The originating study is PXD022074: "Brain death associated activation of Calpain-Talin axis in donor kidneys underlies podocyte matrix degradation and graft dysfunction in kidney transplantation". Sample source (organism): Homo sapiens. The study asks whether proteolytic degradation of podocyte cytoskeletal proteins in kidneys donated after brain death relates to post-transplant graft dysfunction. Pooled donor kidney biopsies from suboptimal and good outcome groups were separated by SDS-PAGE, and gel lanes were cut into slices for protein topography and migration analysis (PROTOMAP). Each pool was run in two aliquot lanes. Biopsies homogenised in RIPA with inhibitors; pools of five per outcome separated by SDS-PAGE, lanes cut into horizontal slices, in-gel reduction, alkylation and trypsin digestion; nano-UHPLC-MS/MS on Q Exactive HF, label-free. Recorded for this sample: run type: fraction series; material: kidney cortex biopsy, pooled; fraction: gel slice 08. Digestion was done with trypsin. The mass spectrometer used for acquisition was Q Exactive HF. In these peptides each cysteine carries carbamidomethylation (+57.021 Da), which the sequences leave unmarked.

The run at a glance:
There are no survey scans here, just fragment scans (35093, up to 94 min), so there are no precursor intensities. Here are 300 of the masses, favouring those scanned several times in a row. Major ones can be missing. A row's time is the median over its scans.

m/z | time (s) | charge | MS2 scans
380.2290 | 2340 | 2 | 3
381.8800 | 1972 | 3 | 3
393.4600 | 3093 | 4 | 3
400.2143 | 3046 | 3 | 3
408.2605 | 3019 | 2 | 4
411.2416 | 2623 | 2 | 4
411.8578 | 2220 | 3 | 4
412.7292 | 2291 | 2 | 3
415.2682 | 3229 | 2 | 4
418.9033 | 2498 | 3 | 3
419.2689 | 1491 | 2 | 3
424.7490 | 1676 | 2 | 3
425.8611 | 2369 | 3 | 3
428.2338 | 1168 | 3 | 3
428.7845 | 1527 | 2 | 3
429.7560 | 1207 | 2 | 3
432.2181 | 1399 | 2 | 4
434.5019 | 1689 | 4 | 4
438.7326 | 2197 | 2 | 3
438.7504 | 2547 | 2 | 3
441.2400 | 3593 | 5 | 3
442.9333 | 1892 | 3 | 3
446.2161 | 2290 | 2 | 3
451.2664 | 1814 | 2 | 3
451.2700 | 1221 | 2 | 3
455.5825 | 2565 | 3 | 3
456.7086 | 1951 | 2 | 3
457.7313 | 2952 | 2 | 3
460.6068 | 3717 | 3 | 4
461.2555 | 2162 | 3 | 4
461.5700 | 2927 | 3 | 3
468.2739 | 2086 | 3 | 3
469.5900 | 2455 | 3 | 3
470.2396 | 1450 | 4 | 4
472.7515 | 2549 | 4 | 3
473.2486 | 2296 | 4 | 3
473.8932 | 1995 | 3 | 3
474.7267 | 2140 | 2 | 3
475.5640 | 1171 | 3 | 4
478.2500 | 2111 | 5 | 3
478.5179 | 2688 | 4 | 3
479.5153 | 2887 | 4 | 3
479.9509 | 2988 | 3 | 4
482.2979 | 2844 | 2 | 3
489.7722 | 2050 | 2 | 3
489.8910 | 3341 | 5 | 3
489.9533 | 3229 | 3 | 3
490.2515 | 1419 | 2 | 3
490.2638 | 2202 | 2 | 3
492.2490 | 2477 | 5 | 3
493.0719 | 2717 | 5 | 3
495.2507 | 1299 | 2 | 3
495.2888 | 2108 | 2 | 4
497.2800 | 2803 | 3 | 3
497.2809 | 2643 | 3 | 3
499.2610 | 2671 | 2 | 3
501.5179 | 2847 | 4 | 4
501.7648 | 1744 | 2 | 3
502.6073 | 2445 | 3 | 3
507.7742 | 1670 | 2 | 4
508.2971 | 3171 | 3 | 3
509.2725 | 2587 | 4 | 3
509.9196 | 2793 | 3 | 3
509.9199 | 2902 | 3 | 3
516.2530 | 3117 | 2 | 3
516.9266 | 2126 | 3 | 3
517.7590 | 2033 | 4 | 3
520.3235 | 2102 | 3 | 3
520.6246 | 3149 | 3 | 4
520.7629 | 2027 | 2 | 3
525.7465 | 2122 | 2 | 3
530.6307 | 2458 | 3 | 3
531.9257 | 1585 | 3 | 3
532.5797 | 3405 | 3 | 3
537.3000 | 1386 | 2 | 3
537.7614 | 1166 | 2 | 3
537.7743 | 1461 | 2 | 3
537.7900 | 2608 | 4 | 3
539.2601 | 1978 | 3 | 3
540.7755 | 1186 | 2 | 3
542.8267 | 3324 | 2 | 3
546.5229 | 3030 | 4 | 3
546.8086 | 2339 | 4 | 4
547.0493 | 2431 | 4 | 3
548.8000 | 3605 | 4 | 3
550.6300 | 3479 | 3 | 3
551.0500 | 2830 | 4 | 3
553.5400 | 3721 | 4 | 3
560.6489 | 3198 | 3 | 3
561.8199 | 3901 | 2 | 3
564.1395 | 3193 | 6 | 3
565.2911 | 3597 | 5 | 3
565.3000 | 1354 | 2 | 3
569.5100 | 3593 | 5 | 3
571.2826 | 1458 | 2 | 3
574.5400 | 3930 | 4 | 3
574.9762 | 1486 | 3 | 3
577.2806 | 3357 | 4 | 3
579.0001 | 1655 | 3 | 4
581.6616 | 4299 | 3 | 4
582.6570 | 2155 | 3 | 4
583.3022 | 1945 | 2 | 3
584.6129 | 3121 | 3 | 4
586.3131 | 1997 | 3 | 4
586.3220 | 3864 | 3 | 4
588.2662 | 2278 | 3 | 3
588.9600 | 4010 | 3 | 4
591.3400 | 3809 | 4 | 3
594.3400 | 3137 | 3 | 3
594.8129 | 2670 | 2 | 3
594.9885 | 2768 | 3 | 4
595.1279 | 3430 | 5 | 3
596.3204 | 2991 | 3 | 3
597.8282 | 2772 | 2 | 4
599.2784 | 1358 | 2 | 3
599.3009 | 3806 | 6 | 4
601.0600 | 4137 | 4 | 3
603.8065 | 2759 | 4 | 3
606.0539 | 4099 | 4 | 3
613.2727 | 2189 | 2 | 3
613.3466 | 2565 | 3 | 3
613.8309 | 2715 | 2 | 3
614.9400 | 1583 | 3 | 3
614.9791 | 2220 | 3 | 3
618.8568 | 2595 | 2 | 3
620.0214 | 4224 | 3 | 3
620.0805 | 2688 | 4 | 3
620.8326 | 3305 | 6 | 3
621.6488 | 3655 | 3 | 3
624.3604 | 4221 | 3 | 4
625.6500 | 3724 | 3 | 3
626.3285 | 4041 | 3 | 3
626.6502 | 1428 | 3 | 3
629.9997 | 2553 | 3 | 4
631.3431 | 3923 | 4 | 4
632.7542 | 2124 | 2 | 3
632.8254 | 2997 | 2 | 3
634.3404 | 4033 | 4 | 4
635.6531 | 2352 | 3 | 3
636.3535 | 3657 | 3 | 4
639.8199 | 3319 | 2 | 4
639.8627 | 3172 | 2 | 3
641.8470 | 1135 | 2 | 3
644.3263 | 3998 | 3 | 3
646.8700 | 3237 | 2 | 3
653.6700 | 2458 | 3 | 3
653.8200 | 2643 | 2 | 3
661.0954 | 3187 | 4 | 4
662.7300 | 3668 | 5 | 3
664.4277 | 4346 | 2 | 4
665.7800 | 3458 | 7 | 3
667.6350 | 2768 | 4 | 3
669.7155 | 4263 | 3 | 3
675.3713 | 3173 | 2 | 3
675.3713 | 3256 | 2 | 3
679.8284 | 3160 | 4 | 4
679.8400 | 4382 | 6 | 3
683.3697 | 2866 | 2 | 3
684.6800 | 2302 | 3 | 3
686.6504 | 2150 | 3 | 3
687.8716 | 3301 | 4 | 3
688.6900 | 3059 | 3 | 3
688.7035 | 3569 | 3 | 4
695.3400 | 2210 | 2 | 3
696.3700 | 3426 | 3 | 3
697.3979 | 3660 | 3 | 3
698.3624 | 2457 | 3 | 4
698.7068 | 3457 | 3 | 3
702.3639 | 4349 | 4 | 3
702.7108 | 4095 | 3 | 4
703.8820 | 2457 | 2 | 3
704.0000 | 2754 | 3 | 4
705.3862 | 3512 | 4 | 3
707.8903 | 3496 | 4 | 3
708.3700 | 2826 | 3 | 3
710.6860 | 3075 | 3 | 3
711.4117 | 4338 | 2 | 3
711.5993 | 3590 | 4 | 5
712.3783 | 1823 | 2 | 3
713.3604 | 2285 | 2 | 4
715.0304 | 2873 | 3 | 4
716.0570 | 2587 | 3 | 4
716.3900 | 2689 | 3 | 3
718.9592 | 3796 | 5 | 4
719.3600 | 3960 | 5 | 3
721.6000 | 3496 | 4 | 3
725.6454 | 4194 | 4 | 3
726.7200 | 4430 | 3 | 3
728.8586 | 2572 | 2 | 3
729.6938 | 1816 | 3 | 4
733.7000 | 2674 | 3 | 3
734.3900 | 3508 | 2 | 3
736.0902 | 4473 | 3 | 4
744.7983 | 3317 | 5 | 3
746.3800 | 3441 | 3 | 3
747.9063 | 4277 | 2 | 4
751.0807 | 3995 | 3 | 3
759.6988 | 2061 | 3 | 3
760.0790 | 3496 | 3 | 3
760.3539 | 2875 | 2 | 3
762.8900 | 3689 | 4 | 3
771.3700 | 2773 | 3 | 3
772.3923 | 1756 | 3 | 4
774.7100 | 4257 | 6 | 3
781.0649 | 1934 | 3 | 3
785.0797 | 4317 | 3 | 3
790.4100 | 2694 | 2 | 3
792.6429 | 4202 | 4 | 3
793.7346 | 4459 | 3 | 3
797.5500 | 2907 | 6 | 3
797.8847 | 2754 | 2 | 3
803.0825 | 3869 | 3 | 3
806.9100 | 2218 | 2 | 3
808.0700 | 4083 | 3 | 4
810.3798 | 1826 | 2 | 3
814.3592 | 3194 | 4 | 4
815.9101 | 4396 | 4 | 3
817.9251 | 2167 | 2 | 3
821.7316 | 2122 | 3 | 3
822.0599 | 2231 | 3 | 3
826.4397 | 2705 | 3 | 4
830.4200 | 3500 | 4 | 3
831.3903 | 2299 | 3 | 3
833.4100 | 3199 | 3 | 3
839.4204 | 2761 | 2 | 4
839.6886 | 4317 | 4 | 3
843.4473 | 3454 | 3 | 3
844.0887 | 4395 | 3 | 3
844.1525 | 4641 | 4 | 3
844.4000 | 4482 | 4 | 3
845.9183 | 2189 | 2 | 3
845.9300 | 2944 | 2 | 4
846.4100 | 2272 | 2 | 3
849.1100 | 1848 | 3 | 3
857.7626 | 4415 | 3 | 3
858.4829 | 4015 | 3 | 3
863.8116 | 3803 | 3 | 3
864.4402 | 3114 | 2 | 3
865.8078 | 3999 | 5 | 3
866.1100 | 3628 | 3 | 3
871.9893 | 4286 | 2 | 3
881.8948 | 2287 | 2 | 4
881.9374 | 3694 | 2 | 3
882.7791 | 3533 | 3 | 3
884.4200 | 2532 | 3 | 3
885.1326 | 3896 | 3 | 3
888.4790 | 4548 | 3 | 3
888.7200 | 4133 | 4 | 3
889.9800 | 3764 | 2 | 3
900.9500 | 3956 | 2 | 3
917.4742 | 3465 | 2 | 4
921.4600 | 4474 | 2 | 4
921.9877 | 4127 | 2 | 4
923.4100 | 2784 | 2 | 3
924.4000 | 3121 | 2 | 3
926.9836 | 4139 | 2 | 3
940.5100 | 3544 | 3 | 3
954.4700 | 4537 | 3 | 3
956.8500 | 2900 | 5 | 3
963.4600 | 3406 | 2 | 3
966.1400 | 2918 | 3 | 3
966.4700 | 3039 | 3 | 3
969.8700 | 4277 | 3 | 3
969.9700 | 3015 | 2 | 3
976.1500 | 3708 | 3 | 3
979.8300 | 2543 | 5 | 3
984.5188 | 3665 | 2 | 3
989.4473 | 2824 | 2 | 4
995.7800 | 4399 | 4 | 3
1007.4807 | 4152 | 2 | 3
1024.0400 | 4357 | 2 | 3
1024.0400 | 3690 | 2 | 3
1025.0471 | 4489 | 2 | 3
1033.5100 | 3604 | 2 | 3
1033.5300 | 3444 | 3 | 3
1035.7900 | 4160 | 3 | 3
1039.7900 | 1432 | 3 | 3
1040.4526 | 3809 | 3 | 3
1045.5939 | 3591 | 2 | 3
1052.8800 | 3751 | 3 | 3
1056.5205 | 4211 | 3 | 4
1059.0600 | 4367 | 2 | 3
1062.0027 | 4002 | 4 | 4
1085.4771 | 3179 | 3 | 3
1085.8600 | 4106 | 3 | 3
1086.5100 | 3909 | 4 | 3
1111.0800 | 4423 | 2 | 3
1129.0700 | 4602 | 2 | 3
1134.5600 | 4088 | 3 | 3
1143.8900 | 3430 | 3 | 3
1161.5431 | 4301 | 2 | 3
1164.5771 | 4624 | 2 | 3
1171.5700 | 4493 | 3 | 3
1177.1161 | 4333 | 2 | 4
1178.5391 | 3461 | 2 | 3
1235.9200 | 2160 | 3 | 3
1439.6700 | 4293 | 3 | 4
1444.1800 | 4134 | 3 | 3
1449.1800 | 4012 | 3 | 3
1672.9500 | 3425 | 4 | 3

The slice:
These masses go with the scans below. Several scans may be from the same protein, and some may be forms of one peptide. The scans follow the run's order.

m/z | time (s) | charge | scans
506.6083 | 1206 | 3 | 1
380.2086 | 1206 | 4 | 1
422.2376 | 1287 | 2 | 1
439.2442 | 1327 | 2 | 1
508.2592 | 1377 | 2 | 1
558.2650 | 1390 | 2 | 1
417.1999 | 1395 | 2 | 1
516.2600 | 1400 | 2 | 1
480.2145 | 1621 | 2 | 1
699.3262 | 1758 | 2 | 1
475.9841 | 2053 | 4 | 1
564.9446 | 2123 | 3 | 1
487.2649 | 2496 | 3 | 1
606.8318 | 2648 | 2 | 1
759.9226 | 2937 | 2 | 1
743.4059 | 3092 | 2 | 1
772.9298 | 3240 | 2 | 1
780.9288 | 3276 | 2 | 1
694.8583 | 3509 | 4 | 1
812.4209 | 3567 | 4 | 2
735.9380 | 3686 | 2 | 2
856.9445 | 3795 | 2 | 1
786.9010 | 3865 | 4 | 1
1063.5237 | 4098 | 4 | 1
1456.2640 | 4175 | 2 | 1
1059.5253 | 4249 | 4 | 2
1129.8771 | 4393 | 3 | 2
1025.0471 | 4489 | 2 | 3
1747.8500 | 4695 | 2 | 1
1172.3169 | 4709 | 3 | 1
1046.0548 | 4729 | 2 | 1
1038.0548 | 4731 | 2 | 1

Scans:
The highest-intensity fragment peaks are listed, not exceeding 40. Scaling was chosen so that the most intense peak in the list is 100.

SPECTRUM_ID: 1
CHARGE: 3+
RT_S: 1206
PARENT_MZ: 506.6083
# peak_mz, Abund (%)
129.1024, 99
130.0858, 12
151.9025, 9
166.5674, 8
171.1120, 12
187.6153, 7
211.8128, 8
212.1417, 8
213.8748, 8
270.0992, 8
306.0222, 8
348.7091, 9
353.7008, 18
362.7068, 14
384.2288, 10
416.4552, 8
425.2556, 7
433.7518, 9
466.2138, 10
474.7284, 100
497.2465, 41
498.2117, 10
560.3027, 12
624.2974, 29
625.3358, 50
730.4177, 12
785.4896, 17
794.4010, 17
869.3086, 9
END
Top hit: RPQDKVAVSDM[+15.9949]KK - 0.90
Protein: Cytoplasmic aconitate hydratase (ACO1, P21399)
Fragment annotation:
ion	m/z
y1-H2O	129.1024
b5	625.3358
b4	497.2465
y5	624.2974
b6-H2O^2+	353.7008
y7	794.4010
b6^2+	362.7068
y1-NH3	130.0858
y5-CH4SO	560.3027

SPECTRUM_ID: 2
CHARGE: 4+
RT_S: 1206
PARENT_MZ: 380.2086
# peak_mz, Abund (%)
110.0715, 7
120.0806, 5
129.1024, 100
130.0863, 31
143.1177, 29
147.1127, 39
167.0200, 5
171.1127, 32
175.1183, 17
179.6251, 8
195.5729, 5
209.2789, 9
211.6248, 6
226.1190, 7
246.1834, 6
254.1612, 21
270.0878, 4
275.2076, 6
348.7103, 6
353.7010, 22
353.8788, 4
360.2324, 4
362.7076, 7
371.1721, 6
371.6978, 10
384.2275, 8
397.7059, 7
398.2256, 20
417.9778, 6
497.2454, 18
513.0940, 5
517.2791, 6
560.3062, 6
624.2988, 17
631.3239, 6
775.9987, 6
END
Same neutral mass as scan 1, at another charge and at about the same time. The peaks in common include scan 1's b4, b6^2+ and y5.
Top hit: RPQDKVAVSDM[+15.9949]KK - 0.99
Protein: Cytoplasmic aconitate hydratase (ACO1, P21399)
Fragment annotation:
ion	m/z
y1-H2O	129.1024
y1	147.1127
y1-NH3	130.0863
b6-H2O^2+	353.7010
b2	254.1612
b7^2+	398.2256
b4	497.2454
y5	624.2988
y3-CH4SO^2+	179.6251
y7^2+	397.7059
b6^2+	362.7076
y5-CH4SO	560.3062
y2	275.2076
y3^2+	211.6248

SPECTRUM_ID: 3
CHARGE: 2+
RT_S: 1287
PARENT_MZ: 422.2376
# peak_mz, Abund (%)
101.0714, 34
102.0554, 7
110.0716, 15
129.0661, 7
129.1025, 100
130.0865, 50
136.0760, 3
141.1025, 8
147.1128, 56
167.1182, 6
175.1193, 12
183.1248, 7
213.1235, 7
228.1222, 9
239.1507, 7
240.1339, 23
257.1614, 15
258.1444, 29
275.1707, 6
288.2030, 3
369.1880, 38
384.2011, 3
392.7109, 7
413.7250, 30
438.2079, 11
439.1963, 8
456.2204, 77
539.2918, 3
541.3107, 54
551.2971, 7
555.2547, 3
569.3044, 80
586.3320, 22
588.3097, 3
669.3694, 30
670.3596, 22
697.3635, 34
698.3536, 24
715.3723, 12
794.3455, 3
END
Top hit: [+26.0157]-RADSLQK - 0.85 / another sequence or form - 0.15
Protein: Cytoplasmic aconitate hydratase (ACO1, P21399)
Fragment annotation:
ion	m/z
y1-H2O	129.1025
b5	569.3044
b4	456.2204
y1	147.1128
a5	541.3107
y1-NH3	130.0865
b3	369.1880
immonium Q	101.0714
b6	697.3635
a6	669.3694
parent-NH3^2+	413.7250
y2-NH3	258.1444
y2-H2O	257.1614
b4-H2O	438.2079
b4-NH3	439.1963
b1	183.1248
b5-H2O	551.2971
y2	275.1707

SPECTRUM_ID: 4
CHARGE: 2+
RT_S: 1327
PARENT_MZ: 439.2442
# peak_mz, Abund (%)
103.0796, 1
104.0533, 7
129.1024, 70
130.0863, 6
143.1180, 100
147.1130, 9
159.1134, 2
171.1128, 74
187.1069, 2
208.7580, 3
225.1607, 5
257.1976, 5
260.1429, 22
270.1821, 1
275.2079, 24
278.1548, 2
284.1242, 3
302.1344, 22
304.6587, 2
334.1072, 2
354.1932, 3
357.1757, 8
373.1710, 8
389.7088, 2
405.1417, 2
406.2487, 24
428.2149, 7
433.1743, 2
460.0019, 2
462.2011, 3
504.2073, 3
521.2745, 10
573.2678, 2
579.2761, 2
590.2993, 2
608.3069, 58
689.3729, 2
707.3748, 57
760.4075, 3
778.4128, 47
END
Top hit: VAVSDMKK - 0.99
Protein: Cytoplasmic aconitate hydratase (ACO1, P21399)
Fragment annotation:
ion	m/z
a2	143.1180
b2	171.1128
y1-H2O	129.1024
y5	608.3069
y6	707.3748
y7	778.4128
y3	406.2487
y2	275.2079
int MK	260.1429
int VSD	302.1344
y4	521.2745
y1	147.1130
int AVSD	373.1710
immonium M	104.0533
y1-NH3	130.0863
y2-H2O	257.1976
int VSD-H2O	284.1242
y6^2+	354.1932
y7-H2O	760.4075
int SDMK	462.2011
int SDM	334.1072
int VS	187.1069
y5-H2O	590.2993
y7^2+	389.7088
int VSDM	433.1743
int VS-CO	159.1134
y5^2+	304.6587
b3	270.1821

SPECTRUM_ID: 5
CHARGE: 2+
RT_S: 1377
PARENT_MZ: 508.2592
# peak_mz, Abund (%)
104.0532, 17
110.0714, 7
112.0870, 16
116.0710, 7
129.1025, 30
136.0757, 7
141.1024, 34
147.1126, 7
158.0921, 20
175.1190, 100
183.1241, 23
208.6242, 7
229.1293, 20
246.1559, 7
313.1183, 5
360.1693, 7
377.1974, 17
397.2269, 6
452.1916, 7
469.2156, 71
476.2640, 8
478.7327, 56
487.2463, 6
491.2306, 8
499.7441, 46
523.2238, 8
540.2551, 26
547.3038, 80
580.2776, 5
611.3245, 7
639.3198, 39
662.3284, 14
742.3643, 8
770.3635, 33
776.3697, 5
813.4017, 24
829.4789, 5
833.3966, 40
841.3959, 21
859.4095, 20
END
Top hit: [+26.0157]-RGNDAVMAR - 0.90
Protein: Cytoplasmic aconitate hydratase (ACO1, P21399)
Fragment annotation:
ion	m/z
y1	175.1190
y5	547.3038
b4	469.2156
parent-NH3^2+	499.7441
y8	833.3966
b6	639.3198
b7	770.3635
b5	540.2551
a8	813.4017
b1	183.1241
b8	841.3959
y2-NH3	229.1293
y1-NH3	158.0921
y3	377.1974
immonium M	104.0532
immonium R-NH3	112.0870
y6	662.3284
y4	476.2640
b5-NH3	523.2238
a7	742.3643
b4-NH3	452.1916
a6	611.3245
y2	246.1559
y3-NH3	360.1693
y7	776.3697

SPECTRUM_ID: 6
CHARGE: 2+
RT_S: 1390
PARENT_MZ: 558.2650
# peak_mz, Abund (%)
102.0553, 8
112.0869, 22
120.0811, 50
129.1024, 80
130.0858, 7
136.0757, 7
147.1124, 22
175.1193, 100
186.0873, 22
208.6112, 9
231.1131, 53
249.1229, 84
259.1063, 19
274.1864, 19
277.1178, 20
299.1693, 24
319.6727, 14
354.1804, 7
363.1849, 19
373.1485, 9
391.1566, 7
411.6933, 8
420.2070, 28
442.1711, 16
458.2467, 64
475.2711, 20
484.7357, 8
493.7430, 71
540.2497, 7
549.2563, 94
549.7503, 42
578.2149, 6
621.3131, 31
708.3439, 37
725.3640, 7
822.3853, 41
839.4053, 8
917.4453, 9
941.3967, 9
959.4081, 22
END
Top hit: EFNSYGSRR - 0.99
Protein: Cytoplasmic aconitate hydratase (ACO1, P21399)
Fragment annotation:
ion	m/z
y1	175.1193
parent-H2O^2+	549.2563
a2	249.1229
y8^2+	493.7430
y4-NH3	458.2467
immonium F	120.0811
parent-NH3^2+	549.7503
y7-NH3	822.3853
y6-NH3	708.3439
y5-NH3	621.3131
y7^2+	420.2070
immonium R-NH3	112.0869
y4	475.2711
b2	277.1178
b2-H2O	259.1063
y6^2+	363.1849
y5^2+	319.6727
b3-H2O	373.1485
b8	941.3967
y7	839.4053
y8-H2O^2+	484.7357
a1	102.0553
y7-NH3^2+	411.6933
y6-H2O^2+	354.1804
b3	391.1566
immonium Y	136.0757
y6	725.3640

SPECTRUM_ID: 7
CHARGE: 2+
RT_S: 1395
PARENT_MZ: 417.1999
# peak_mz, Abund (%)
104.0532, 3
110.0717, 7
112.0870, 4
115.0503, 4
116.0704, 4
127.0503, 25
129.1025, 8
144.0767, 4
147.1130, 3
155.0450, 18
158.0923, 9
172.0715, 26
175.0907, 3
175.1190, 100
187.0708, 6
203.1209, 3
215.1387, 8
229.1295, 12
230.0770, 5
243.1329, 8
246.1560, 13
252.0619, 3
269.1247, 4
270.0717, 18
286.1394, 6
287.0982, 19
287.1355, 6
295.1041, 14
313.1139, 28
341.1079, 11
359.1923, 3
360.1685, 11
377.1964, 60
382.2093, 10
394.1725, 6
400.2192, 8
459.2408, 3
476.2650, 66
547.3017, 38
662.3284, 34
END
Relative to scan 5, this peptide measures about 182.12 Da lighter. Shared peaks include that scan's y1, y2, y3, y4, y5 and y6. Moved by the same mass: scan 5's b4 to 287.0982 (b3 here).
Top hit: GNDAVMAR - 0.99
Protein: Cytoplasmic aconitate hydratase (ACO1, P21399)
Fragment annotation:
ion	m/z
y1	175.1190
y4	476.2650
y3	377.1964
y5	547.3017
y6	662.3284
b2	172.0715
b3	287.0982
b2-NH3	155.0450
b3-NH3	270.0717
y2	246.1560
y2-NH3	229.1295
b4-NH3	341.1079
y3-NH3	360.1685
y1-NH3	158.0923
int DA	187.0708
int DAV	286.1394
int ND	230.0770
immonium R-NH3	112.0870
a2	144.0767
immonium M	104.0532
y4-NH3	459.2408

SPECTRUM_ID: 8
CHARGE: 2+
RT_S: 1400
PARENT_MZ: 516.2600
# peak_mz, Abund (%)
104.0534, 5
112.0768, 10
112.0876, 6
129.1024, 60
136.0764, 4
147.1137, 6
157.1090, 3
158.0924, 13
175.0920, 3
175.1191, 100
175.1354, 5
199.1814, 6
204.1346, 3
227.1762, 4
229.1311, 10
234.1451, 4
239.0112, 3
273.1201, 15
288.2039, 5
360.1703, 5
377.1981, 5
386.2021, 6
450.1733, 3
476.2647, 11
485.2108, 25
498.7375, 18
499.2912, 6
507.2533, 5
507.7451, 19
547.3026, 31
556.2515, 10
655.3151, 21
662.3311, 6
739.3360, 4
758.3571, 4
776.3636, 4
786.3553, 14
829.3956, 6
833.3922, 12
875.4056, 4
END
Against scan 5, this peptide measures about 16.00 Da heavier. The peaks in common include scan 5's y1, y3, y4, y5, y6, y7 and y8. Moved by the same mass: that scan's b4 to 485.2108, b5 to 556.2515, b6 to 655.3151, b7 to 786.3553.
Top hit: [+42.0106]-RGNDAVMAR - 0.80 / another sequence or form - 0.20
Protein: Cytoplasmic aconitate hydratase (ACO1, P21399), if the peptide is right
Fragment annotation:
ion	m/z
y1	175.1191
y5	547.3026
b4	485.2108
b6	655.3151
parent-NH3^2+	507.7451
b7	786.3553
y1-NH3	158.0924
y8	833.3922
y4	476.2647
b5	556.2515
y2-NH3	229.1311
immonium R-NH3	112.0876
y6	662.3311
parent-H2O^2+	507.2533
immonium M	104.0534
y3-NH3	360.1703
y3	377.1981
y7	776.3636
y7-H2O	758.3571
y1-H2O	157.1090

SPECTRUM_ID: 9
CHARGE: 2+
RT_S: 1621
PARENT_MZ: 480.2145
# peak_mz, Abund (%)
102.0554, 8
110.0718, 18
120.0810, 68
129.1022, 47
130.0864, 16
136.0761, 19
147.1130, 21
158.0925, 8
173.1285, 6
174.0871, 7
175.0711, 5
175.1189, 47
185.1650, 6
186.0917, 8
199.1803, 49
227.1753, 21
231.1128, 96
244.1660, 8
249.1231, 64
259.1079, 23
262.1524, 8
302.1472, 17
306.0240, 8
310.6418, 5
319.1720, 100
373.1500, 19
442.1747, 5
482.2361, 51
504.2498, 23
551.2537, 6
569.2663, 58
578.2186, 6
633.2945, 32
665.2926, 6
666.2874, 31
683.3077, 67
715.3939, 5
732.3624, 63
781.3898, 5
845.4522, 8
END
Against scan 6, the neutral mass is about 156.10 Da lighter. Shared peaks include scan 6's y1. Shifted by that mass: scan 6's y4 to 319.1720 (y3 here), y6 to 569.2663 (y5 here), y7 to 683.3077 (y6 here).
Top hit: EFNSYGSR - 0.99
Protein: Cytoplasmic aconitate hydratase (ACO1, P21399)
Fragment annotation:
ion	m/z
y3	319.1720
immonium F	120.0810
y6	683.3077
a2	249.1231
y5	569.2663
y4	482.2361
y1	175.1189
y6-NH3	666.2874
b2-H2O	259.1079
b3-H2O	373.1500
immonium Y	136.0761
y3-NH3	302.1472
y2	262.1524
a1	102.0554
y1-NH3	158.0925
y5-H2O	551.2537
y6-H2O	665.2926

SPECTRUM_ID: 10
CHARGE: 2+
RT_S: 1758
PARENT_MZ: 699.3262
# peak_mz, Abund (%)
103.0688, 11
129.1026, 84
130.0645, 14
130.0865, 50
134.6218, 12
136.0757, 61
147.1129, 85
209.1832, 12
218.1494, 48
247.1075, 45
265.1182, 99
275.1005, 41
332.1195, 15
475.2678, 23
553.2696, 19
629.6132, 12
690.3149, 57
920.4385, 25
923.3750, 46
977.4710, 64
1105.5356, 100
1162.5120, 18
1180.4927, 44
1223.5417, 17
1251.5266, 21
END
Top hit: EYGAGSSRDWAAK - 0.90
Protein: Cytoplasmic aconitate hydratase (ACO1, P21399)
Fragment annotation:
ion	m/z
y11	1105.5356
a2	265.1182
y1	147.1129
y1-H2O	129.1026
y9	977.4710
immonium Y	136.0757
parent-H2O^2+	690.3149
y1-NH3	130.0865
y2	218.1494
b9	923.3750
b11	1180.4927
b2-H2O	275.1005
y8	920.4385
y4	475.2678
b12	1251.5266
y11^2+	553.2696
a12	1223.5417
b3-H2O	332.1195

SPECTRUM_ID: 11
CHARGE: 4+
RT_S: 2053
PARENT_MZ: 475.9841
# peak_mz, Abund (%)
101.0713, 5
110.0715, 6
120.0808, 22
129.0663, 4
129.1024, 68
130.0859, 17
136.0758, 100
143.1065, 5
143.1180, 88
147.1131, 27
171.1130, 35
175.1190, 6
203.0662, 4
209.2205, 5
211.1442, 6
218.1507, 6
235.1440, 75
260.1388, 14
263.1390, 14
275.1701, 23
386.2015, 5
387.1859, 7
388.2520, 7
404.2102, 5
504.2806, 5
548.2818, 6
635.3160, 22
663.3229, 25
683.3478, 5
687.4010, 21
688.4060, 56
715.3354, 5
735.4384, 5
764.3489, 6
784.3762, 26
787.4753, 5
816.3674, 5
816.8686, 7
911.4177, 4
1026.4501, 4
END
Relative to scan 4, the neutral mass is about 1023.43 Da heavier. Shared peaks include that scan's b2 and y1. Moved by the same mass, divided by the ion's charge: scan 4's y5^2+ to 816.3674 (y14^2+ here).
Top hit: VAVSDM[+15.9949]KKDFESCLGAK - 0.99
Protein: Cytoplasmic aconitate hydratase (ACO1, P21399)
Fragment annotation:
ion	m/z
a2	143.1180
y1-H2O	129.1024
b2	171.1130
y1	147.1131
y3	275.1701
immonium F	120.0808
y6	635.3160
y1-NH3	130.0859
y14^2+ isotope	816.8686
y4	388.2520
y5	548.2818
y7	764.3489
y2	218.1507
y12^2+	715.3354
y14^2+	816.3674
y8	911.4177
y9	1026.4501

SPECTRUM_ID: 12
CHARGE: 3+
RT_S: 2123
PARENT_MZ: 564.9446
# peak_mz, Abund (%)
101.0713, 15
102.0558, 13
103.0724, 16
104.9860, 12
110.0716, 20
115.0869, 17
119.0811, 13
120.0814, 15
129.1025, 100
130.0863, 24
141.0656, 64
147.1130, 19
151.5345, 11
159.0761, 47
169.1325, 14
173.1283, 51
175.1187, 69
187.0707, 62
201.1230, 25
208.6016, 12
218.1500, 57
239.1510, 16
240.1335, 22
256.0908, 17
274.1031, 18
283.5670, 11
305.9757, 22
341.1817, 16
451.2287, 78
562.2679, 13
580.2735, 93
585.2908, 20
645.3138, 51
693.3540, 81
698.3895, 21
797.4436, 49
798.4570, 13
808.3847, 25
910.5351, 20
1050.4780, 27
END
Top hit: ADSLQKNQDLEFER - 0.99
Protein: Cytoplasmic aconitate hydratase (ACO1, P21399)
Fragment annotation:
ion	m/z
y4	580.2735
y5	693.3540
y3	451.2287
y1	175.1187
b2	187.0707
int SL-CO	173.1283
y10-NH3^2+	645.3138
a2	159.0761
y8	1050.4780
y6	808.3847
int SL	201.1230
b3	274.1031
b3-H2O	256.0908
immonium F	120.0814
immonium Q	101.0713
immonium E	102.0558

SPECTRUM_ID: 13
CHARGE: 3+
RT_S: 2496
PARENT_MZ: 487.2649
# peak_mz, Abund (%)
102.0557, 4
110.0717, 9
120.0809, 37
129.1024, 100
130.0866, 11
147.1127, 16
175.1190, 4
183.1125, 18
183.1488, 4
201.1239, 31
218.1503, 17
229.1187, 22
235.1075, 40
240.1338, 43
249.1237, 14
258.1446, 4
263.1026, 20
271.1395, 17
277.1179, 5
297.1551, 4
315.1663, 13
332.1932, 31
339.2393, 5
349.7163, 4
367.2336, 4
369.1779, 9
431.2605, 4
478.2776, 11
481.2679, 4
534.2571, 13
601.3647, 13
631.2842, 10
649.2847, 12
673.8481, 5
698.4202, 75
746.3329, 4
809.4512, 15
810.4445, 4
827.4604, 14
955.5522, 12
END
Top hit: IDFEKEPLGVNAK - 0.99
Protein: Cytoplasmic aconitate hydratase (ACO1, P21399)
Fragment annotation:
ion	m/z
y1-H2O	129.1024
y7	698.4202
int EK-H2O	240.1338
int DF-CO	235.1075
immonium F	120.0809
y3	332.1932
a2	201.1239
b2	229.1187
int DF	263.1026
int GVN	271.1395
y2	218.1503
y1	147.1127
y8-H2O	809.4512
int FE-CO	249.1237
y8	827.4604
int FEKE	534.2571
y3-NH3	315.1663
y6	601.3647
y9	955.5522
y1-NH3	130.0866
y9^2+	478.2776
int FE	277.1179
y12^2+	673.8481
int PLGV	367.2336
parent-H2O^3+	481.2679
y4	431.2605
y7^2+	349.7163
int EK	258.1446
y8-NH3	810.4445
immonium E	102.0557

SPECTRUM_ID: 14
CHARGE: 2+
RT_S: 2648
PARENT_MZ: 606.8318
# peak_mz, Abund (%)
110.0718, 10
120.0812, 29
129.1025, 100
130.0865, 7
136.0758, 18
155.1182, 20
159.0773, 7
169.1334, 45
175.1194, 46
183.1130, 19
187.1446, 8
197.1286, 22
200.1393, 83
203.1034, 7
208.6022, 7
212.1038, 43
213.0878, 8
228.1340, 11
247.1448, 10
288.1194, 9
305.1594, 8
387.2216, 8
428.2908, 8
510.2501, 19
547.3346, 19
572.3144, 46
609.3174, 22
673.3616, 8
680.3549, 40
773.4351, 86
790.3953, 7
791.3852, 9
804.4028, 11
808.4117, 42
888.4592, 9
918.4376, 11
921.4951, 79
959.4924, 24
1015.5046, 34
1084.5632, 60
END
Top hit: KYLQAVGMFR - 0.99
Protein: Cytoplasmic aconitate hydratase (ACO1, P21399)
Fragment annotation:
ion	m/z
y8	921.4951
y9	1084.5632
y1	175.1194
y7	808.4117
y6	680.3549
immonium F	120.0812
y5	609.3174
y4	510.2501
immonium Y	136.0758
int AVG	228.1340
y7-NH3	791.3852
y5^2+	305.1594

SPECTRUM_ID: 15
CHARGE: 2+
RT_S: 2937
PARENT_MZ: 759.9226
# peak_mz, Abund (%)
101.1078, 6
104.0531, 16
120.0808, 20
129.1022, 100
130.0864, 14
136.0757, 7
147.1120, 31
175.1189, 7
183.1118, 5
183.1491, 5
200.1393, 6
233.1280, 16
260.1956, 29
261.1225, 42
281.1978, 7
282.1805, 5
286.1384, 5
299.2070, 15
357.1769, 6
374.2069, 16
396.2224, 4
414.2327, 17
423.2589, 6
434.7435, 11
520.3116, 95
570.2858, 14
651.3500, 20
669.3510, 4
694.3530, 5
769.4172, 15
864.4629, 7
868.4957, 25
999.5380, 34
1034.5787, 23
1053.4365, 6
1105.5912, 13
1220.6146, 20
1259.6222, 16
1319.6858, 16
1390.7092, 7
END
Top hit: KAVDAGLNVMPYIK - 0.99
Protein: Cytoplasmic aconitate hydratase (ACO1, P21399)
Fragment annotation:
ion	m/z
y1-H2O	129.1022
y4	520.3116
int PY	261.1225
b10	999.5380
y1	147.1120
y2	260.1956
b9	868.4957
y9	1034.5787
y5	651.3500
y11	1220.6146
b4	414.2327
int PY-CO	233.1280
int PYI	374.2069
b12	1259.6222
immonium M	104.0531
y12	1319.6858
b8	769.4172
b3	299.2070
y1-NH3	130.0864
y10	1105.5912
b9^2+	434.7435
y7	864.4629
b3-H2O	281.1978
immonium Y	136.0757
b2	200.1393
int AVDA	357.1769
y3	423.2589
a1	101.1078
b3-NH3	282.1805
b2-NH3	183.1118
int AVD	286.1384
b4-H2O	396.2224

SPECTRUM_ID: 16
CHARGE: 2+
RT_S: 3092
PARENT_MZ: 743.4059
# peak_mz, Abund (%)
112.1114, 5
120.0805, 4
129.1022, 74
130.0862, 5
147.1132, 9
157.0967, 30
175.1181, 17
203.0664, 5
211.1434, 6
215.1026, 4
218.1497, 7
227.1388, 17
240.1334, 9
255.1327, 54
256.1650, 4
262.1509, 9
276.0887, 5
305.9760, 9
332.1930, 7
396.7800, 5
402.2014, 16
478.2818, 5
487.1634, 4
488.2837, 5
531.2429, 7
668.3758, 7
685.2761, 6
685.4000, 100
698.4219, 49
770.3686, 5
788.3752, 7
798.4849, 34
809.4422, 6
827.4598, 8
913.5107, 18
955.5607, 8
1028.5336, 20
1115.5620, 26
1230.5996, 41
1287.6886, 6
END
Compared with scan 13, the neutral mass is about 26.02 Da heavier. Recurring here: that scan's y1, y2, y3, y7, y8, y9 and y9^2+.
Top hit: [+26.0157]-IDFEKEPLGVNAK - 0.90
Protein: Cytoplasmic aconitate hydratase (ACO1, P21399)
Fragment annotation:
ion	m/z
y1-H2O	129.1022
b2	255.1327
y7	698.4219
a2	227.1388
b3	402.2014
y1	147.1132
y9	955.5607
y8	827.4598
b6	788.3752
y2	218.1497
b4	531.2429
y3	332.1930
y8-H2O	809.4422
b6-H2O	770.3686
y9^2+	478.2818
a1	112.1114
y5	488.2837
y1-NH3	130.0862
immonium F	120.0805

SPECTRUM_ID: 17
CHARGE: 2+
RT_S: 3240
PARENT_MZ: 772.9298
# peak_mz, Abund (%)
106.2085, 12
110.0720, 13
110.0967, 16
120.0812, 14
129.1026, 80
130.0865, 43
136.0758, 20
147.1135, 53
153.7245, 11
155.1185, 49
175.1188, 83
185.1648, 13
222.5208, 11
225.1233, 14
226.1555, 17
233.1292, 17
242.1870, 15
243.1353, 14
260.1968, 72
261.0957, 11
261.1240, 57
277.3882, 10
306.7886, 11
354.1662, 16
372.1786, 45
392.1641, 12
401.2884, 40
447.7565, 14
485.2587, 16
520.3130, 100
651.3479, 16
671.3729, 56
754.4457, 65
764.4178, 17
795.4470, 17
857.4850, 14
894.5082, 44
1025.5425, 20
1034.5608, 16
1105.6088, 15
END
Top hit: [+26.0157]-KAVDAGLNVMPYIK - 0.45 / another sequence or form - 0.55
Protein: Cytoplasmic aconitate hydratase (ACO1, P21399), if the peptide is right
Fragment annotation:
ion	m/z
y4	520.3130
y1-H2O	129.1026
y2	260.1968
int PY	261.1240
y1	147.1135
b1	155.1185
b9	894.5082
y1-NH3	130.0865
b10	1025.5425
immonium Y	136.0758
b8	795.4470
b2	226.1555
int PY-CO	233.1292
parent-NH3^2+	764.4178
y5	651.3479
y9	1034.5608
y10	1105.6088
y2-H2O	242.1870
b9^2+	447.7565
int MPY	392.1641

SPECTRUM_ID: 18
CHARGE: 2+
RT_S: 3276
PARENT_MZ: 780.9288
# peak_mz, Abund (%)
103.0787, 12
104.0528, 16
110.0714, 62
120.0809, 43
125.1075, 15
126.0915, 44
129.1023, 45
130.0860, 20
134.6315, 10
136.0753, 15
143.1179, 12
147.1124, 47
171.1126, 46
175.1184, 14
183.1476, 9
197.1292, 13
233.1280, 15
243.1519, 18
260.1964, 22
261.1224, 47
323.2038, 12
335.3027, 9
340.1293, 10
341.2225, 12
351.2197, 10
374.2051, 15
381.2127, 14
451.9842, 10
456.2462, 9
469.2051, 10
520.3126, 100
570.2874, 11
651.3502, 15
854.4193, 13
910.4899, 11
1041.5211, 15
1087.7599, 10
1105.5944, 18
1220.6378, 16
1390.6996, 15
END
Against scan 15, this peptide measures about 42.01 Da heavier. Shared peaks include that scan's y1, y2, y4, y5, y10 and y11. Moved by the same mass: that scan's b3 to 341.2225, b4 to 456.2462, b9 to 910.4899.
Top hit: [+42.0106]-KAVDAGLNVMPYIK - 0.80 / another sequence or form - 0.20
Protein: Cytoplasmic aconitate hydratase (ACO1, P21399), if the peptide is right
Fragment annotation:
ion	m/z
y4	520.3126
y1	147.1124
int PY	261.1224
b1	171.1126
y1-H2O	129.1023
y2	260.1964
y1-NH3	130.0860
y10	1105.5944
y11	1220.6378
immonium M	104.0528
immonium Y	136.0753
b10	1041.5211
y5	651.3502
int PY-CO	233.1280
int PYI	374.2051
b3-H2O	323.2038
b3	341.2225
a1	143.1179
b9	910.4899
b4	456.2462

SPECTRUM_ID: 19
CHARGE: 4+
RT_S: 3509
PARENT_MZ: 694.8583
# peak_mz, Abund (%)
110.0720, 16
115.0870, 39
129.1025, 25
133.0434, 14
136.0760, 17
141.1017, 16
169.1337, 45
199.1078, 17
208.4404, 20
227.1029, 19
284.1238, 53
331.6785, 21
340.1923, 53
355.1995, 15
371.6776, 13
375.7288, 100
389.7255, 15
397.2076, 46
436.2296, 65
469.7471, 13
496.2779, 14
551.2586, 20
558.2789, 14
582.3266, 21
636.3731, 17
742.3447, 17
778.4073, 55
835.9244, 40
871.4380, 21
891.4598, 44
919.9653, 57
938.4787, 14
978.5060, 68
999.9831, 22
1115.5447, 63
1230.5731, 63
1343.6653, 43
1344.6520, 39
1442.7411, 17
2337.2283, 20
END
Top hit: PEKINPVCPADLVIDHSIQVDFNR - 0.99
Protein: Cytoplasmic aconitate hydratase (ACO1, P21399)
Fragment annotation:
ion	m/z
y8	978.5060
y3	436.2296
y9	1115.5447
y10	1230.5731
y16^2+	919.9653
y13^2+	778.4073
b6^2+	340.1923
int PAD	284.1238
int PADL	397.2076
y7	891.4598
y11	1343.6653
y14^2+	835.9244
y17^2+	999.9831
b5	582.3266
b6-NH3^2+	331.6785
y15^2+	871.4380
y4	551.2586
b2	227.1029
a2	199.1078
y12	1442.7411
immonium H	110.0720
b3	355.1995
b7^2+	389.7255
int PADLV	496.2779
y9^2+	558.2789
b8	938.4787
immonium C(cam)	133.0434
b8^2+	469.7471

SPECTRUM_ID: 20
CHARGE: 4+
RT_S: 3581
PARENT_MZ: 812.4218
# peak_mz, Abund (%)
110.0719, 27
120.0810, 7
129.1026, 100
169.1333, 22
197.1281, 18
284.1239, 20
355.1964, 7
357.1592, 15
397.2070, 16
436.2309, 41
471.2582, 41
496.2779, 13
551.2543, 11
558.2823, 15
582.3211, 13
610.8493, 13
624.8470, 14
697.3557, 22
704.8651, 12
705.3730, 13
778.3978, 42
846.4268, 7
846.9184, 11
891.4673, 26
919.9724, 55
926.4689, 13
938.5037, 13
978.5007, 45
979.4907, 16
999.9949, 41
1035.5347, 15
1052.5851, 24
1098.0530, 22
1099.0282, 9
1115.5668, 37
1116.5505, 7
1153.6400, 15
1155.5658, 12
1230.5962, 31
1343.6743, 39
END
Relative to scan 19, the neutral mass is about 470.25 Da heavier. Recurring here: scan 19's y7, y8, y9, y9^2+, y10, y11, y16^2+ and y17^2+. Shifted by that mass, divided by the ion's charge: that scan's b2 to 697.3557 (b7 here), b5 to 1052.5851 (b10 here), b7^2+ to 624.8470 (b12^2+ here), b8^2+ to 704.8651 (b13^2+ here).
Top hit: KLGGDPEKINPVCPADLVIDHSIQVDFNR - 0.99
Protein: Cytoplasmic aconitate hydratase (ACO1, P21399)
Fragment annotation:
ion	m/z
y16^2+	919.9724
y8	978.5007
y6	778.3978
y3	436.2309
y17^2+	999.9949
b5	471.2582
y11	1343.6743
y9	1115.5668
y10	1230.5962
immonium H	110.0719
y7	891.4673
b10	1052.5851
int PV-CO	169.1333
b7	697.3557
y19^2+	1098.0530
int PAD	284.1239
int PV	197.1281
int PADL	397.2070
int PVC	357.1592
b10-NH3	1035.5347
y9^2+	558.2823
b12^2+	624.8470
int PADLV	496.2779
b13^2+ isotope	705.3730
b13^2+	704.8651
y4	551.2543
int PEK	355.1964
immonium F	120.0810
b16^2+	846.4268

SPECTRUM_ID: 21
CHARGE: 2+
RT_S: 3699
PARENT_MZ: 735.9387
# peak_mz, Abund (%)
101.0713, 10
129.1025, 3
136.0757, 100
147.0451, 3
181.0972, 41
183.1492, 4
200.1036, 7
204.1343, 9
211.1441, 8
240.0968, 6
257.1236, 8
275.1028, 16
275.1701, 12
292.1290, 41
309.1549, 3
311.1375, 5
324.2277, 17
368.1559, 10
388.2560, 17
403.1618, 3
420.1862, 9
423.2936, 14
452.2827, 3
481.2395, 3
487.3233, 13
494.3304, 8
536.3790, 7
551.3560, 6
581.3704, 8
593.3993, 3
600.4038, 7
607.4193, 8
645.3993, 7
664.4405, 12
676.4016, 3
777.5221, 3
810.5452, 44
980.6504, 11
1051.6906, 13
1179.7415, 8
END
Top hit: YQQAGLPLIVLAGK - 0.99
Protein: Cytoplasmic aconitate hydratase (ACO1, P21399)
Fragment annotation:
ion	m/z
immonium Y	136.0757
y8	810.5452
b2	292.1290
y4	388.2560
int LPL	324.2277
b2-NH3	275.1028
int PLIV	423.2936
y11	1051.6906
y5	487.3233
y3	275.1701
y10	980.6504
immonium Q	101.0713
y2	204.1343
b3	420.1862
y12	1179.7415
int LP	211.1441
int PLIVLA	607.4193
int QQ	257.1236
y6	600.4038
int PLIVL	536.3790
int QA	200.1036
int LP-CO	183.1492
b3-NH3	403.1618
y1-H2O	129.1025

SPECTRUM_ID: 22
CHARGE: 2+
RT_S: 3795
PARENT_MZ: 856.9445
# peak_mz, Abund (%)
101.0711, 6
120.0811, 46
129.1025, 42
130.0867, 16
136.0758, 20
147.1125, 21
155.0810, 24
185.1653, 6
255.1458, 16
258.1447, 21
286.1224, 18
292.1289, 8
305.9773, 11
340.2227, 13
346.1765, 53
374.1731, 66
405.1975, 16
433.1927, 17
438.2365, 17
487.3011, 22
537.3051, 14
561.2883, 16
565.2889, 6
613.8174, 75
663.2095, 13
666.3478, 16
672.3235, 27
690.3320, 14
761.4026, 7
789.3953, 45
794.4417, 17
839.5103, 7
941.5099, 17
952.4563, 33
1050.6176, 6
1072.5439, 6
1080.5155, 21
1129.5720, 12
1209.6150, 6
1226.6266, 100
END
Top hit: [-17.0265]-QYVIPGMFKEVYQK - 0.90
Protein: Cytoplasmic aconitate hydratase (ACO1, P21399)
Fragment annotation:
ion	m/z
y10	1226.6266
y10^2+	613.8174
b3	374.1731
a3	346.1765
immonium F	120.0811
y1-H2O	129.1025
int PG	155.0810
y2-NH3	258.1447
y1	147.1125
immonium Y	136.0758
int PGM	286.1224
y7	941.5099
y3	438.2365
int PGMF	433.1927
y6	794.4417
int PGMFK	561.2883
y5	666.3478
y1-NH3	130.0867
int PGMFKE	690.3320
y4	537.3051
y9	1129.5720
int YQ	292.1289
y9^2+	565.2889
y8	1072.5439
immonium Q	101.0711

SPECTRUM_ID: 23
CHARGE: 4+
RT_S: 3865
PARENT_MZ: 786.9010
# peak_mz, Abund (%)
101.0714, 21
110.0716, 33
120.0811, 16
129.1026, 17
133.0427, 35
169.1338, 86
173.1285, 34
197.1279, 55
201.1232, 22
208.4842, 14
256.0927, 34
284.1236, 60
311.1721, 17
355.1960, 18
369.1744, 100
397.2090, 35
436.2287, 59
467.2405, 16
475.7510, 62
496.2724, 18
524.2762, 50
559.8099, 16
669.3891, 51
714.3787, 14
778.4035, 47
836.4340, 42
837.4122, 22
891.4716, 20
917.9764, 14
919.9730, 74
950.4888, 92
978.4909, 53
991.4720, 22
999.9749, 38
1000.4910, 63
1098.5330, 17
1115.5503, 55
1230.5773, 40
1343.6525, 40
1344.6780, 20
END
Top hit: [+26.0157]-LGGDPEKINPVCPADLVIDHSIQVDFNR - 0.35 / another sequence or form - 0.65
Protein: Cytoplasmic aconitate hydratase (ACO1, P21399), if the peptide is right
Fragment annotation:
ion	m/z
b4	369.1744
b9	950.4888
a2	169.1338
y16^2+	919.9730
b9^2+	475.7510
int PAD	284.1236
y3	436.2287
y9	1115.5503
b2	197.1279
y8	978.4909
b10^2+	524.2762
y13^2+	778.4035
b8	836.4340
y11	1343.6525
y10	1230.5773
y17^2+	999.9749
immonium C(cam)	133.0427
int PADL	397.2090
int SI-CO	173.1285
immonium H	110.0716
int SI	201.1232
y17-NH3^2+	991.4720
immonium Q	101.0714
y7	891.4716
int PADLV	496.2724
int PEK	355.1960
y9-NH3	1098.5330
int NPV	311.1721
immonium F	120.0811
b9-NH3^2+	467.2405

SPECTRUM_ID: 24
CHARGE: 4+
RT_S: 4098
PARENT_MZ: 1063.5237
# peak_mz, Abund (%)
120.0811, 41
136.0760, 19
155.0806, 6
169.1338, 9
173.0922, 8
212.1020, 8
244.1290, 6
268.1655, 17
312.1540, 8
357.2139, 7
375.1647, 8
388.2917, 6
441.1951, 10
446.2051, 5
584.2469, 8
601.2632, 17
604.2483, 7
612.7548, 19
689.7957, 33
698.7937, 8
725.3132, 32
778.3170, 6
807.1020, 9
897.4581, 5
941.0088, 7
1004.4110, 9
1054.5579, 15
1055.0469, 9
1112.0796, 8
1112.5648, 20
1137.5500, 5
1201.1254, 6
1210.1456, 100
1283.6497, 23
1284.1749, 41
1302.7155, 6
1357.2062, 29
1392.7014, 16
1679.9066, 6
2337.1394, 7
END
Top hit: ATIANM[+15.9949]CPEYGATAAFFPVDEVSITYLVQTGRDEEKLK - 0.90
Protein: Cytoplasmic aconitate hydratase (ACO1, P21399)
Fragment annotation:
ion	m/z
y21^2+	1210.1456
immonium F	120.0811
y23^2+	1357.2062
y22^2+	1283.6497
immonium Y	136.0760
b6-NH3	601.2632
b3-H2O	268.1655
y24^2+	1392.7014
y18^2+	1054.5579
int PVDE	441.1951
b9	1004.4110
y21^3+	807.1020
b2	173.0922
y19^2+	1112.0796
int PVD	312.1540
b4	357.2139
y11	1302.7155
int ATA	244.1290
y14	1679.9066
b2-H2O	155.0806
y3	388.2917
b7	778.3170
y21-H2O^2+	1201.1254
int IANM[+15.9949]	446.2051

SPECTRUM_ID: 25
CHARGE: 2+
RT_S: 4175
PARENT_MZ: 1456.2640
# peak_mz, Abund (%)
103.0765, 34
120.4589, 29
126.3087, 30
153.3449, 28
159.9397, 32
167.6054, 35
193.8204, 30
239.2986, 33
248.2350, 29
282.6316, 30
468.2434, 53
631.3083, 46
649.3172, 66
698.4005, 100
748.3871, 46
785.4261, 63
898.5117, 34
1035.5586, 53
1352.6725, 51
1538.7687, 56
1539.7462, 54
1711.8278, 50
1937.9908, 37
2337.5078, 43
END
Top hit: SIVDAYVLLNLGDSVTTDHISPAGNIAR - 0.90
Protein: Cytoplasmic aconitate hydratase (ACO1, P21399)
Fragment annotation:
ion	m/z
y7	698.4005
b6	649.3172
y8	785.4261
y15	1538.7687
b5-H2O	468.2434
y10	1035.5586
y13	1352.6725
b7	748.3871
b6-H2O	631.3083
y19	1937.9908
y9	898.5117

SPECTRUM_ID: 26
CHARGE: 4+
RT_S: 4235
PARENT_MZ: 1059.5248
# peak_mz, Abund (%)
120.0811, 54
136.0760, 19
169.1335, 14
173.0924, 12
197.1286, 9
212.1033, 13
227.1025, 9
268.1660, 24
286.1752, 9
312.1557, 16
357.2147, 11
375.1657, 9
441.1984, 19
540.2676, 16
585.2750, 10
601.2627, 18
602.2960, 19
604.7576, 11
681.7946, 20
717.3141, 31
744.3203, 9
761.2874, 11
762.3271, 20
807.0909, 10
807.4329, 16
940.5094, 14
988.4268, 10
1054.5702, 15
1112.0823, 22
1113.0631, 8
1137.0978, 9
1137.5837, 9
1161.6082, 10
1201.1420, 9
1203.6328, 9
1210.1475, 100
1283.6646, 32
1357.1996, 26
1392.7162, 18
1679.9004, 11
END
Relative to scan 24, the neutral mass is about 16.00 Da lighter. Shared peaks include that scan's y14, y18^2+, y19^2+, y21^2+, y21^3+, y22^2+, y23^2+ and y24^2+. Shifted by that mass: scan 24's b7 to 762.3271, b9 to 988.4268.
Top hit: ATIANMCPEYGATAAFFPVDEVSITYLVQTGRDEEKLK - 0.90
Protein: Cytoplasmic aconitate hydratase (ACO1, P21399)
Fragment annotation:
ion	m/z
y21^2+	1210.1475
immonium F	120.0811
y22^2+	1283.6646
y23^2+	1357.1996
b3-H2O	268.1660
y19^2+	1112.0823
b7	762.3271
int PVDE	441.1984
immonium Y	136.0760
b6	602.2960
y24^2+	1392.7162
int PVD	312.1557
int PVDEV	540.2676
y18^2+	1054.5702
y16^2+	940.5094
int PV-CO	169.1335
b2	173.0924
b4	357.2147
y14	1679.9004
y21^3+	807.0909
y20^2+	1161.6082
b6-NH3	585.2750
b9	988.4268
int PV	197.1286
y10	1203.6328
b7-H2O	744.3203
int PE	227.1025
b3	286.1752
y21-H2O^2+	1201.1420

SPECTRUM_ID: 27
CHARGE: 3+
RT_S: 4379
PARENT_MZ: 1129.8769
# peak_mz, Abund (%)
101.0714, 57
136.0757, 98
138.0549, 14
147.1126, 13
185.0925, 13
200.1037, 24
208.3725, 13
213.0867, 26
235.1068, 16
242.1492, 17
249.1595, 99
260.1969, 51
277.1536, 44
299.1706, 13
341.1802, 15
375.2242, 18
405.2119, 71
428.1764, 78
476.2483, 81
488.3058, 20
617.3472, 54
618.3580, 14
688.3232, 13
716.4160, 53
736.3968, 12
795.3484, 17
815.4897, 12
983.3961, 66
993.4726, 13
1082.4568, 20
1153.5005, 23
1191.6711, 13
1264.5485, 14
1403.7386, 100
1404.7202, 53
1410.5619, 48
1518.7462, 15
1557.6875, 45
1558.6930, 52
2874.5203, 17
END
Top hit: YLQAVGMFRDFNDPSQDPDFTQVVELDLK - 0.99
Protein: Cytoplasmic aconitate hydratase (ACO1, P21399)
Fragment annotation:
ion	m/z
y12	1403.7386
a2	249.1595
immonium Y	136.0757
b4	476.2483
int DPSQ	428.1764
b3	405.2119
immonium Q	101.0714
y5	617.3472
y6	716.4160
y2	260.1969
b2	277.1536
int DP	213.0867
int QA	200.1037
y4	488.3058
y3	375.2242
int LQ	242.1492
y13	1518.7462
y1	147.1126
int PDFTQV	688.3232
y10	1191.6711
int PS	185.0925
int QAV	299.1706
y7	815.4897

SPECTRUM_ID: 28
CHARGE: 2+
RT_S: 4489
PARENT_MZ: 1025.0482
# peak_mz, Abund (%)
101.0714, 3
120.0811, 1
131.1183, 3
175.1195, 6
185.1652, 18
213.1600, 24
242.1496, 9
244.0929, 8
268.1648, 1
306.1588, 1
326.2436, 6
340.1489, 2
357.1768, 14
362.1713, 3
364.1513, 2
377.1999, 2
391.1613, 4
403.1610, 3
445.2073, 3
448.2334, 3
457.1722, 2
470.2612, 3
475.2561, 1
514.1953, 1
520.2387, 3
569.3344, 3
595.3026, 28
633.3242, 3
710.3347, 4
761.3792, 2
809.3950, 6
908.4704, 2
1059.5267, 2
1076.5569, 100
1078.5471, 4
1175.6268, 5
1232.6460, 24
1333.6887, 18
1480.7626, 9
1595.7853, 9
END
Top hit: VILQDFTGVPAVVDFAAMR - 0.99
Protein: Cytoplasmic aconitate hydratase (ACO1, P21399)
Fragment annotation:
ion	m/z
y10	1076.5569
y5	595.3026
y12	1232.6460
b2	213.1600
y13	1333.6887
a2	185.1652
int LQD	357.1768
int LQ	242.1496
y14	1480.7626
y15	1595.7853
int QD	244.0929
y1	175.1195
y7	809.3950
b3	326.2436
y11	1175.6268
y6	710.3347
int QDF	391.1613
int VDF	362.1713
y4	448.2334
b5	569.3344
int ILQD	470.2612
immonium Q	101.0714
y10-NH3	1059.5267
y3	377.1999
int DFT	364.1513
y8	908.4704
int VPA	268.1648
immonium F	120.0811
y2	306.1588

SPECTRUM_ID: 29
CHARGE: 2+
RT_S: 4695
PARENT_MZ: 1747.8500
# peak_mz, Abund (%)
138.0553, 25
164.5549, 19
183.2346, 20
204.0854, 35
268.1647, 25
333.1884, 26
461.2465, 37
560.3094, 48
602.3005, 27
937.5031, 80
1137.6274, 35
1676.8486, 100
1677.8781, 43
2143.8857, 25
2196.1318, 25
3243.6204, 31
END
Top hit: ATIANMCPEYGATAAFFPVDEVSITYLVQTGR via the M+2 peak - 0.60 / another sequence or form - 0.40
Protein: Cytoplasmic aconitate hydratase (ACO1, P21399), if the peptide is right
Fragment annotation:
ion	m/z
y8	937.5031
y5	560.3094
y4	461.2465
y10	1137.6274
b6	602.3005
y3	333.1884
b3-H2O	268.1647
y20-H2O	2196.1318

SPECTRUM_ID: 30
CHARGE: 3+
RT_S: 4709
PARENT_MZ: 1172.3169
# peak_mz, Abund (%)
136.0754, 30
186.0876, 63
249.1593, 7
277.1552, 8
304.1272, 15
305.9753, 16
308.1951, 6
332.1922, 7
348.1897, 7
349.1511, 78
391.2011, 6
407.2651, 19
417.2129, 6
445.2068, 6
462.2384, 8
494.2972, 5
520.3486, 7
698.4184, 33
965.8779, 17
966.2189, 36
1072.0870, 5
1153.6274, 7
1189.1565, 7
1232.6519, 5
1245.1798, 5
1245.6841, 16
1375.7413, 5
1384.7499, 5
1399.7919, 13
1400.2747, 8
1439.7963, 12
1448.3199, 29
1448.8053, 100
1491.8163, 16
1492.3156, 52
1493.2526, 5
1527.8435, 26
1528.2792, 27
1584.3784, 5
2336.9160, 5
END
Top hit: ANYLASPPLVIAYAIAGTIRIDFEKEPLGVNAK - 0.90
Protein: Cytoplasmic aconitate hydratase (ACO1, P21399)
Fragment annotation:
ion	m/z
b27-H2O^2+	1448.8053
b3	349.1511
b2	186.0876
y28^2+ isotope	1492.3156
y7	698.4184
immonium Y	136.0754
y27^2+	1448.3199
int PPLV	407.2651
y28^2+	1491.8163
y26^2+	1399.7919
y27-NH3^2+	1439.7963
int YL	277.1552
b4	462.2384
b26-H2O^2+	1400.2747
int PPLVI	520.3486
int YLA	348.1897
y3	332.1922
int YL-CO	249.1593
b4-NH3	445.2068
int PPL	308.1951
y23^2+	1245.1798

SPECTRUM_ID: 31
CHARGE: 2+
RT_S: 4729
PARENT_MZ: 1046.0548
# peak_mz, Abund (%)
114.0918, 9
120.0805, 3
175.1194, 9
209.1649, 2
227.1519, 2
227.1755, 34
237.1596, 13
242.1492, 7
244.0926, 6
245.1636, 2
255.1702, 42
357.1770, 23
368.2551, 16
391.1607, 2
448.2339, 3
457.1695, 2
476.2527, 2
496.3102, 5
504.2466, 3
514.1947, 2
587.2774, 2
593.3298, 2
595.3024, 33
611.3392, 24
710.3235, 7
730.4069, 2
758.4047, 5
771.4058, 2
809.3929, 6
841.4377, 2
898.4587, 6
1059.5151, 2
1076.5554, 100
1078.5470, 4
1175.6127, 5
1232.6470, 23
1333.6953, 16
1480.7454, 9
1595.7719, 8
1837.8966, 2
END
Against scan 28, the neutral mass is about 42.01 Da heavier. Shared peaks include that scan's y6, y7, y10, y11, y12, y13, y14 and y15. Moved by the same mass: scan 28's b2 to 255.1702, b3 to 368.2551, b5 to 611.3392.
Top hit: [+42.0106]-VILQDFTGVPAVVDFAAMR - 0.85 / another sequence or form - 0.15
Protein: Cytoplasmic aconitate hydratase (ACO1, P21399)
Fragment annotation:
ion	m/z
y10	1076.5554
b2	255.1702
a2	227.1755
y5	595.3024
b5	611.3392
int LQD	357.1770
y12	1232.6470
b3	368.2551
y13	1333.6953
b2-H2O	237.1596
y14	1480.7454
a1	114.0918
y1	175.1194
y15	1595.7719
y6	710.3235
int LQ	242.1492
b8-H2O	898.4587
y7	809.3929
int QD	244.0926
b6	758.4047
y11	1175.6127
b4	496.3102
y4	448.2339
immonium F	120.0805
int LQDF	504.2466
int QDF	391.1607
b5-H2O	593.3298
y10-NH3	1059.5151
b7-H2O	841.4377

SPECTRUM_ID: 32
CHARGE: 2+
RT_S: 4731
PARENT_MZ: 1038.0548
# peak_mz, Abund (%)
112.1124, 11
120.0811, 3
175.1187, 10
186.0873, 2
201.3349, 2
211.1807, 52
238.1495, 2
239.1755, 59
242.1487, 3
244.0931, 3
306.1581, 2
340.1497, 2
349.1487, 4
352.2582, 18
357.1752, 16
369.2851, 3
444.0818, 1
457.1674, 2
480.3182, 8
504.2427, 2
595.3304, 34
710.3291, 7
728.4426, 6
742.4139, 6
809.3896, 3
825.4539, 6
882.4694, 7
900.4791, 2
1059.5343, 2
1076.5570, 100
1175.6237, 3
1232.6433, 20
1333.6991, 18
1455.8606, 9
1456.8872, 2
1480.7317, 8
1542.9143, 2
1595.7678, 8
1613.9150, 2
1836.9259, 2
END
Against scan 28, the neutral mass is about 26.01 Da heavier. Shared peaks include scan 28's y2, y6, y7, y10, y11, y12, y13 and y15. Moved by the same mass: that scan's b2 to 239.1755, b3 to 352.2582.
Top hit: [+26.0157]-VILQDFTGVPAVVDFAAMR - 0.85 / another sequence or form - 0.15
Protein: Cytoplasmic aconitate hydratase (ACO1, P21399)
Fragment annotation:
ion	m/z
y10	1076.5570
b2	239.1755
a2	211.1807
y12	1232.6433
b3	352.2582
y13	1333.6991
int LQD	357.1752
y1	175.1187
b4	480.3182
y15	1595.7678
y6	710.3291
b8-H2O	882.4694
b7-H2O	825.4539
b6	742.4139
y11	1175.6237
int QD	244.0931
int LQ	242.1487
immonium F	120.0811
y7	809.3896
b8	900.4791
y10-NH3	1059.5343
int LQDF	504.2427
y2	306.1581
y17	1836.9259

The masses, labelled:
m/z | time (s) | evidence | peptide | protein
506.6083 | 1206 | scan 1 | RPQDKVAVSDM[+15.9949]KK | ACO1
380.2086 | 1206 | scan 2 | RPQDKVAVSDM[+15.9949]KK | ACO1
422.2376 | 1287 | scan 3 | [+26.0157]-RADSLQK | ACO1
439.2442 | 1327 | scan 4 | VAVSDMKK | ACO1
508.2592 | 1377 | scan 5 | [+26.0157]-RGNDAVMAR | ACO1
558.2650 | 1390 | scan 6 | EFNSYGSRR | ACO1
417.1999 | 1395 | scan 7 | GNDAVMAR | ACO1
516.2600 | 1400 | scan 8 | [+42.0106]-RGNDAVMAR (uncertain) | ACO1, if the peptide is right
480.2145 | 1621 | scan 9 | EFNSYGSR | ACO1
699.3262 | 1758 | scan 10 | EYGAGSSRDWAAK | ACO1
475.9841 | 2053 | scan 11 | VAVSDM[+15.9949]KKDFESCLGAK | ACO1
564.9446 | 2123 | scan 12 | ADSLQKNQDLEFER | ACO1
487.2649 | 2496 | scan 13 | IDFEKEPLGVNAK | ACO1
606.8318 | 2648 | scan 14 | KYLQAVGMFR | ACO1
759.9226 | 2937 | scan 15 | KAVDAGLNVMPYIK | ACO1
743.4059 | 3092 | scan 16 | [+26.0157]-IDFEKEPLGVNAK | ACO1
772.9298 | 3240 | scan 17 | [+26.0157]-KAVDAGLNVMPYIK (only a guess) | ACO1, if the peptide is right
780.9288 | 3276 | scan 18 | [+42.0106]-KAVDAGLNVMPYIK (uncertain) | ACO1, if the peptide is right
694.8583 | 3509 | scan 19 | PEKINPVCPADLVIDHSIQVDFNR | ACO1
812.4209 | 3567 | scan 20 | KLGGDPEKINPVCPADLVIDHSIQVDFNR | ACO1
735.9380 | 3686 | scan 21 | YQQAGLPLIVLAGK | ACO1
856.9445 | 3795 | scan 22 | [-17.0265]-QYVIPGMFKEVYQK | ACO1
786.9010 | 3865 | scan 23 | [+26.0157]-LGGDPEKINPVCPADLVIDHSIQVDFNR (only a guess) | ACO1, if the peptide is right
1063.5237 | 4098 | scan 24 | ATIANM[+15.9949]CPEYGATAAFFPVDEVSITYLVQTGRDEEKLK | ACO1
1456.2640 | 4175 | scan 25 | SIVDAYVLLNLGDSVTTDHISPAGNIAR | ACO1
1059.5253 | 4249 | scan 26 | ATIANMCPEYGATAAFFPVDEVSITYLVQTGRDEEKLK | ACO1
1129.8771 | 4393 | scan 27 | YLQAVGMFRDFNDPSQDPDFTQVVELDLK | ACO1
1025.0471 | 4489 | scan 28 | VILQDFTGVPAVVDFAAMR | ACO1
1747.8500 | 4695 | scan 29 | ATIANMCPEYGATAAFFPVDEVSITYLVQTGR via the M+2 peak (uncertain) | ACO1, if the peptide is right
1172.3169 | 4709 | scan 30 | ANYLASPPLVIAYAIAGTIRIDFEKEPLGVNAK | ACO1
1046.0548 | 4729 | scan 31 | [+42.0106]-VILQDFTGVPAVVDFAAMR | ACO1
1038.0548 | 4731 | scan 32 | [+26.0157]-VILQDFTGVPAVVDFAAMR | ACO1

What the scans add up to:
- Scans 1, 2, 3, 4, 5, 6, 7, 9, 10, 11, 12, 13, 14, 15, 16, 19, 20, 21, 22, 24, 25, 26, 27, 28, 30, 31 and 32: 22 peptides of Cytoplasmic aconitate hydratase (ACO1, P21399). These scans cover residues 83-101, 106-149, 294-331, 335-364, 375-396, 455-468, 548-580, 602-615, 661-688, 705-721 and 759-785 of its 889 residues. Scans 8, 17, 18, 23 and 29 may belong here too.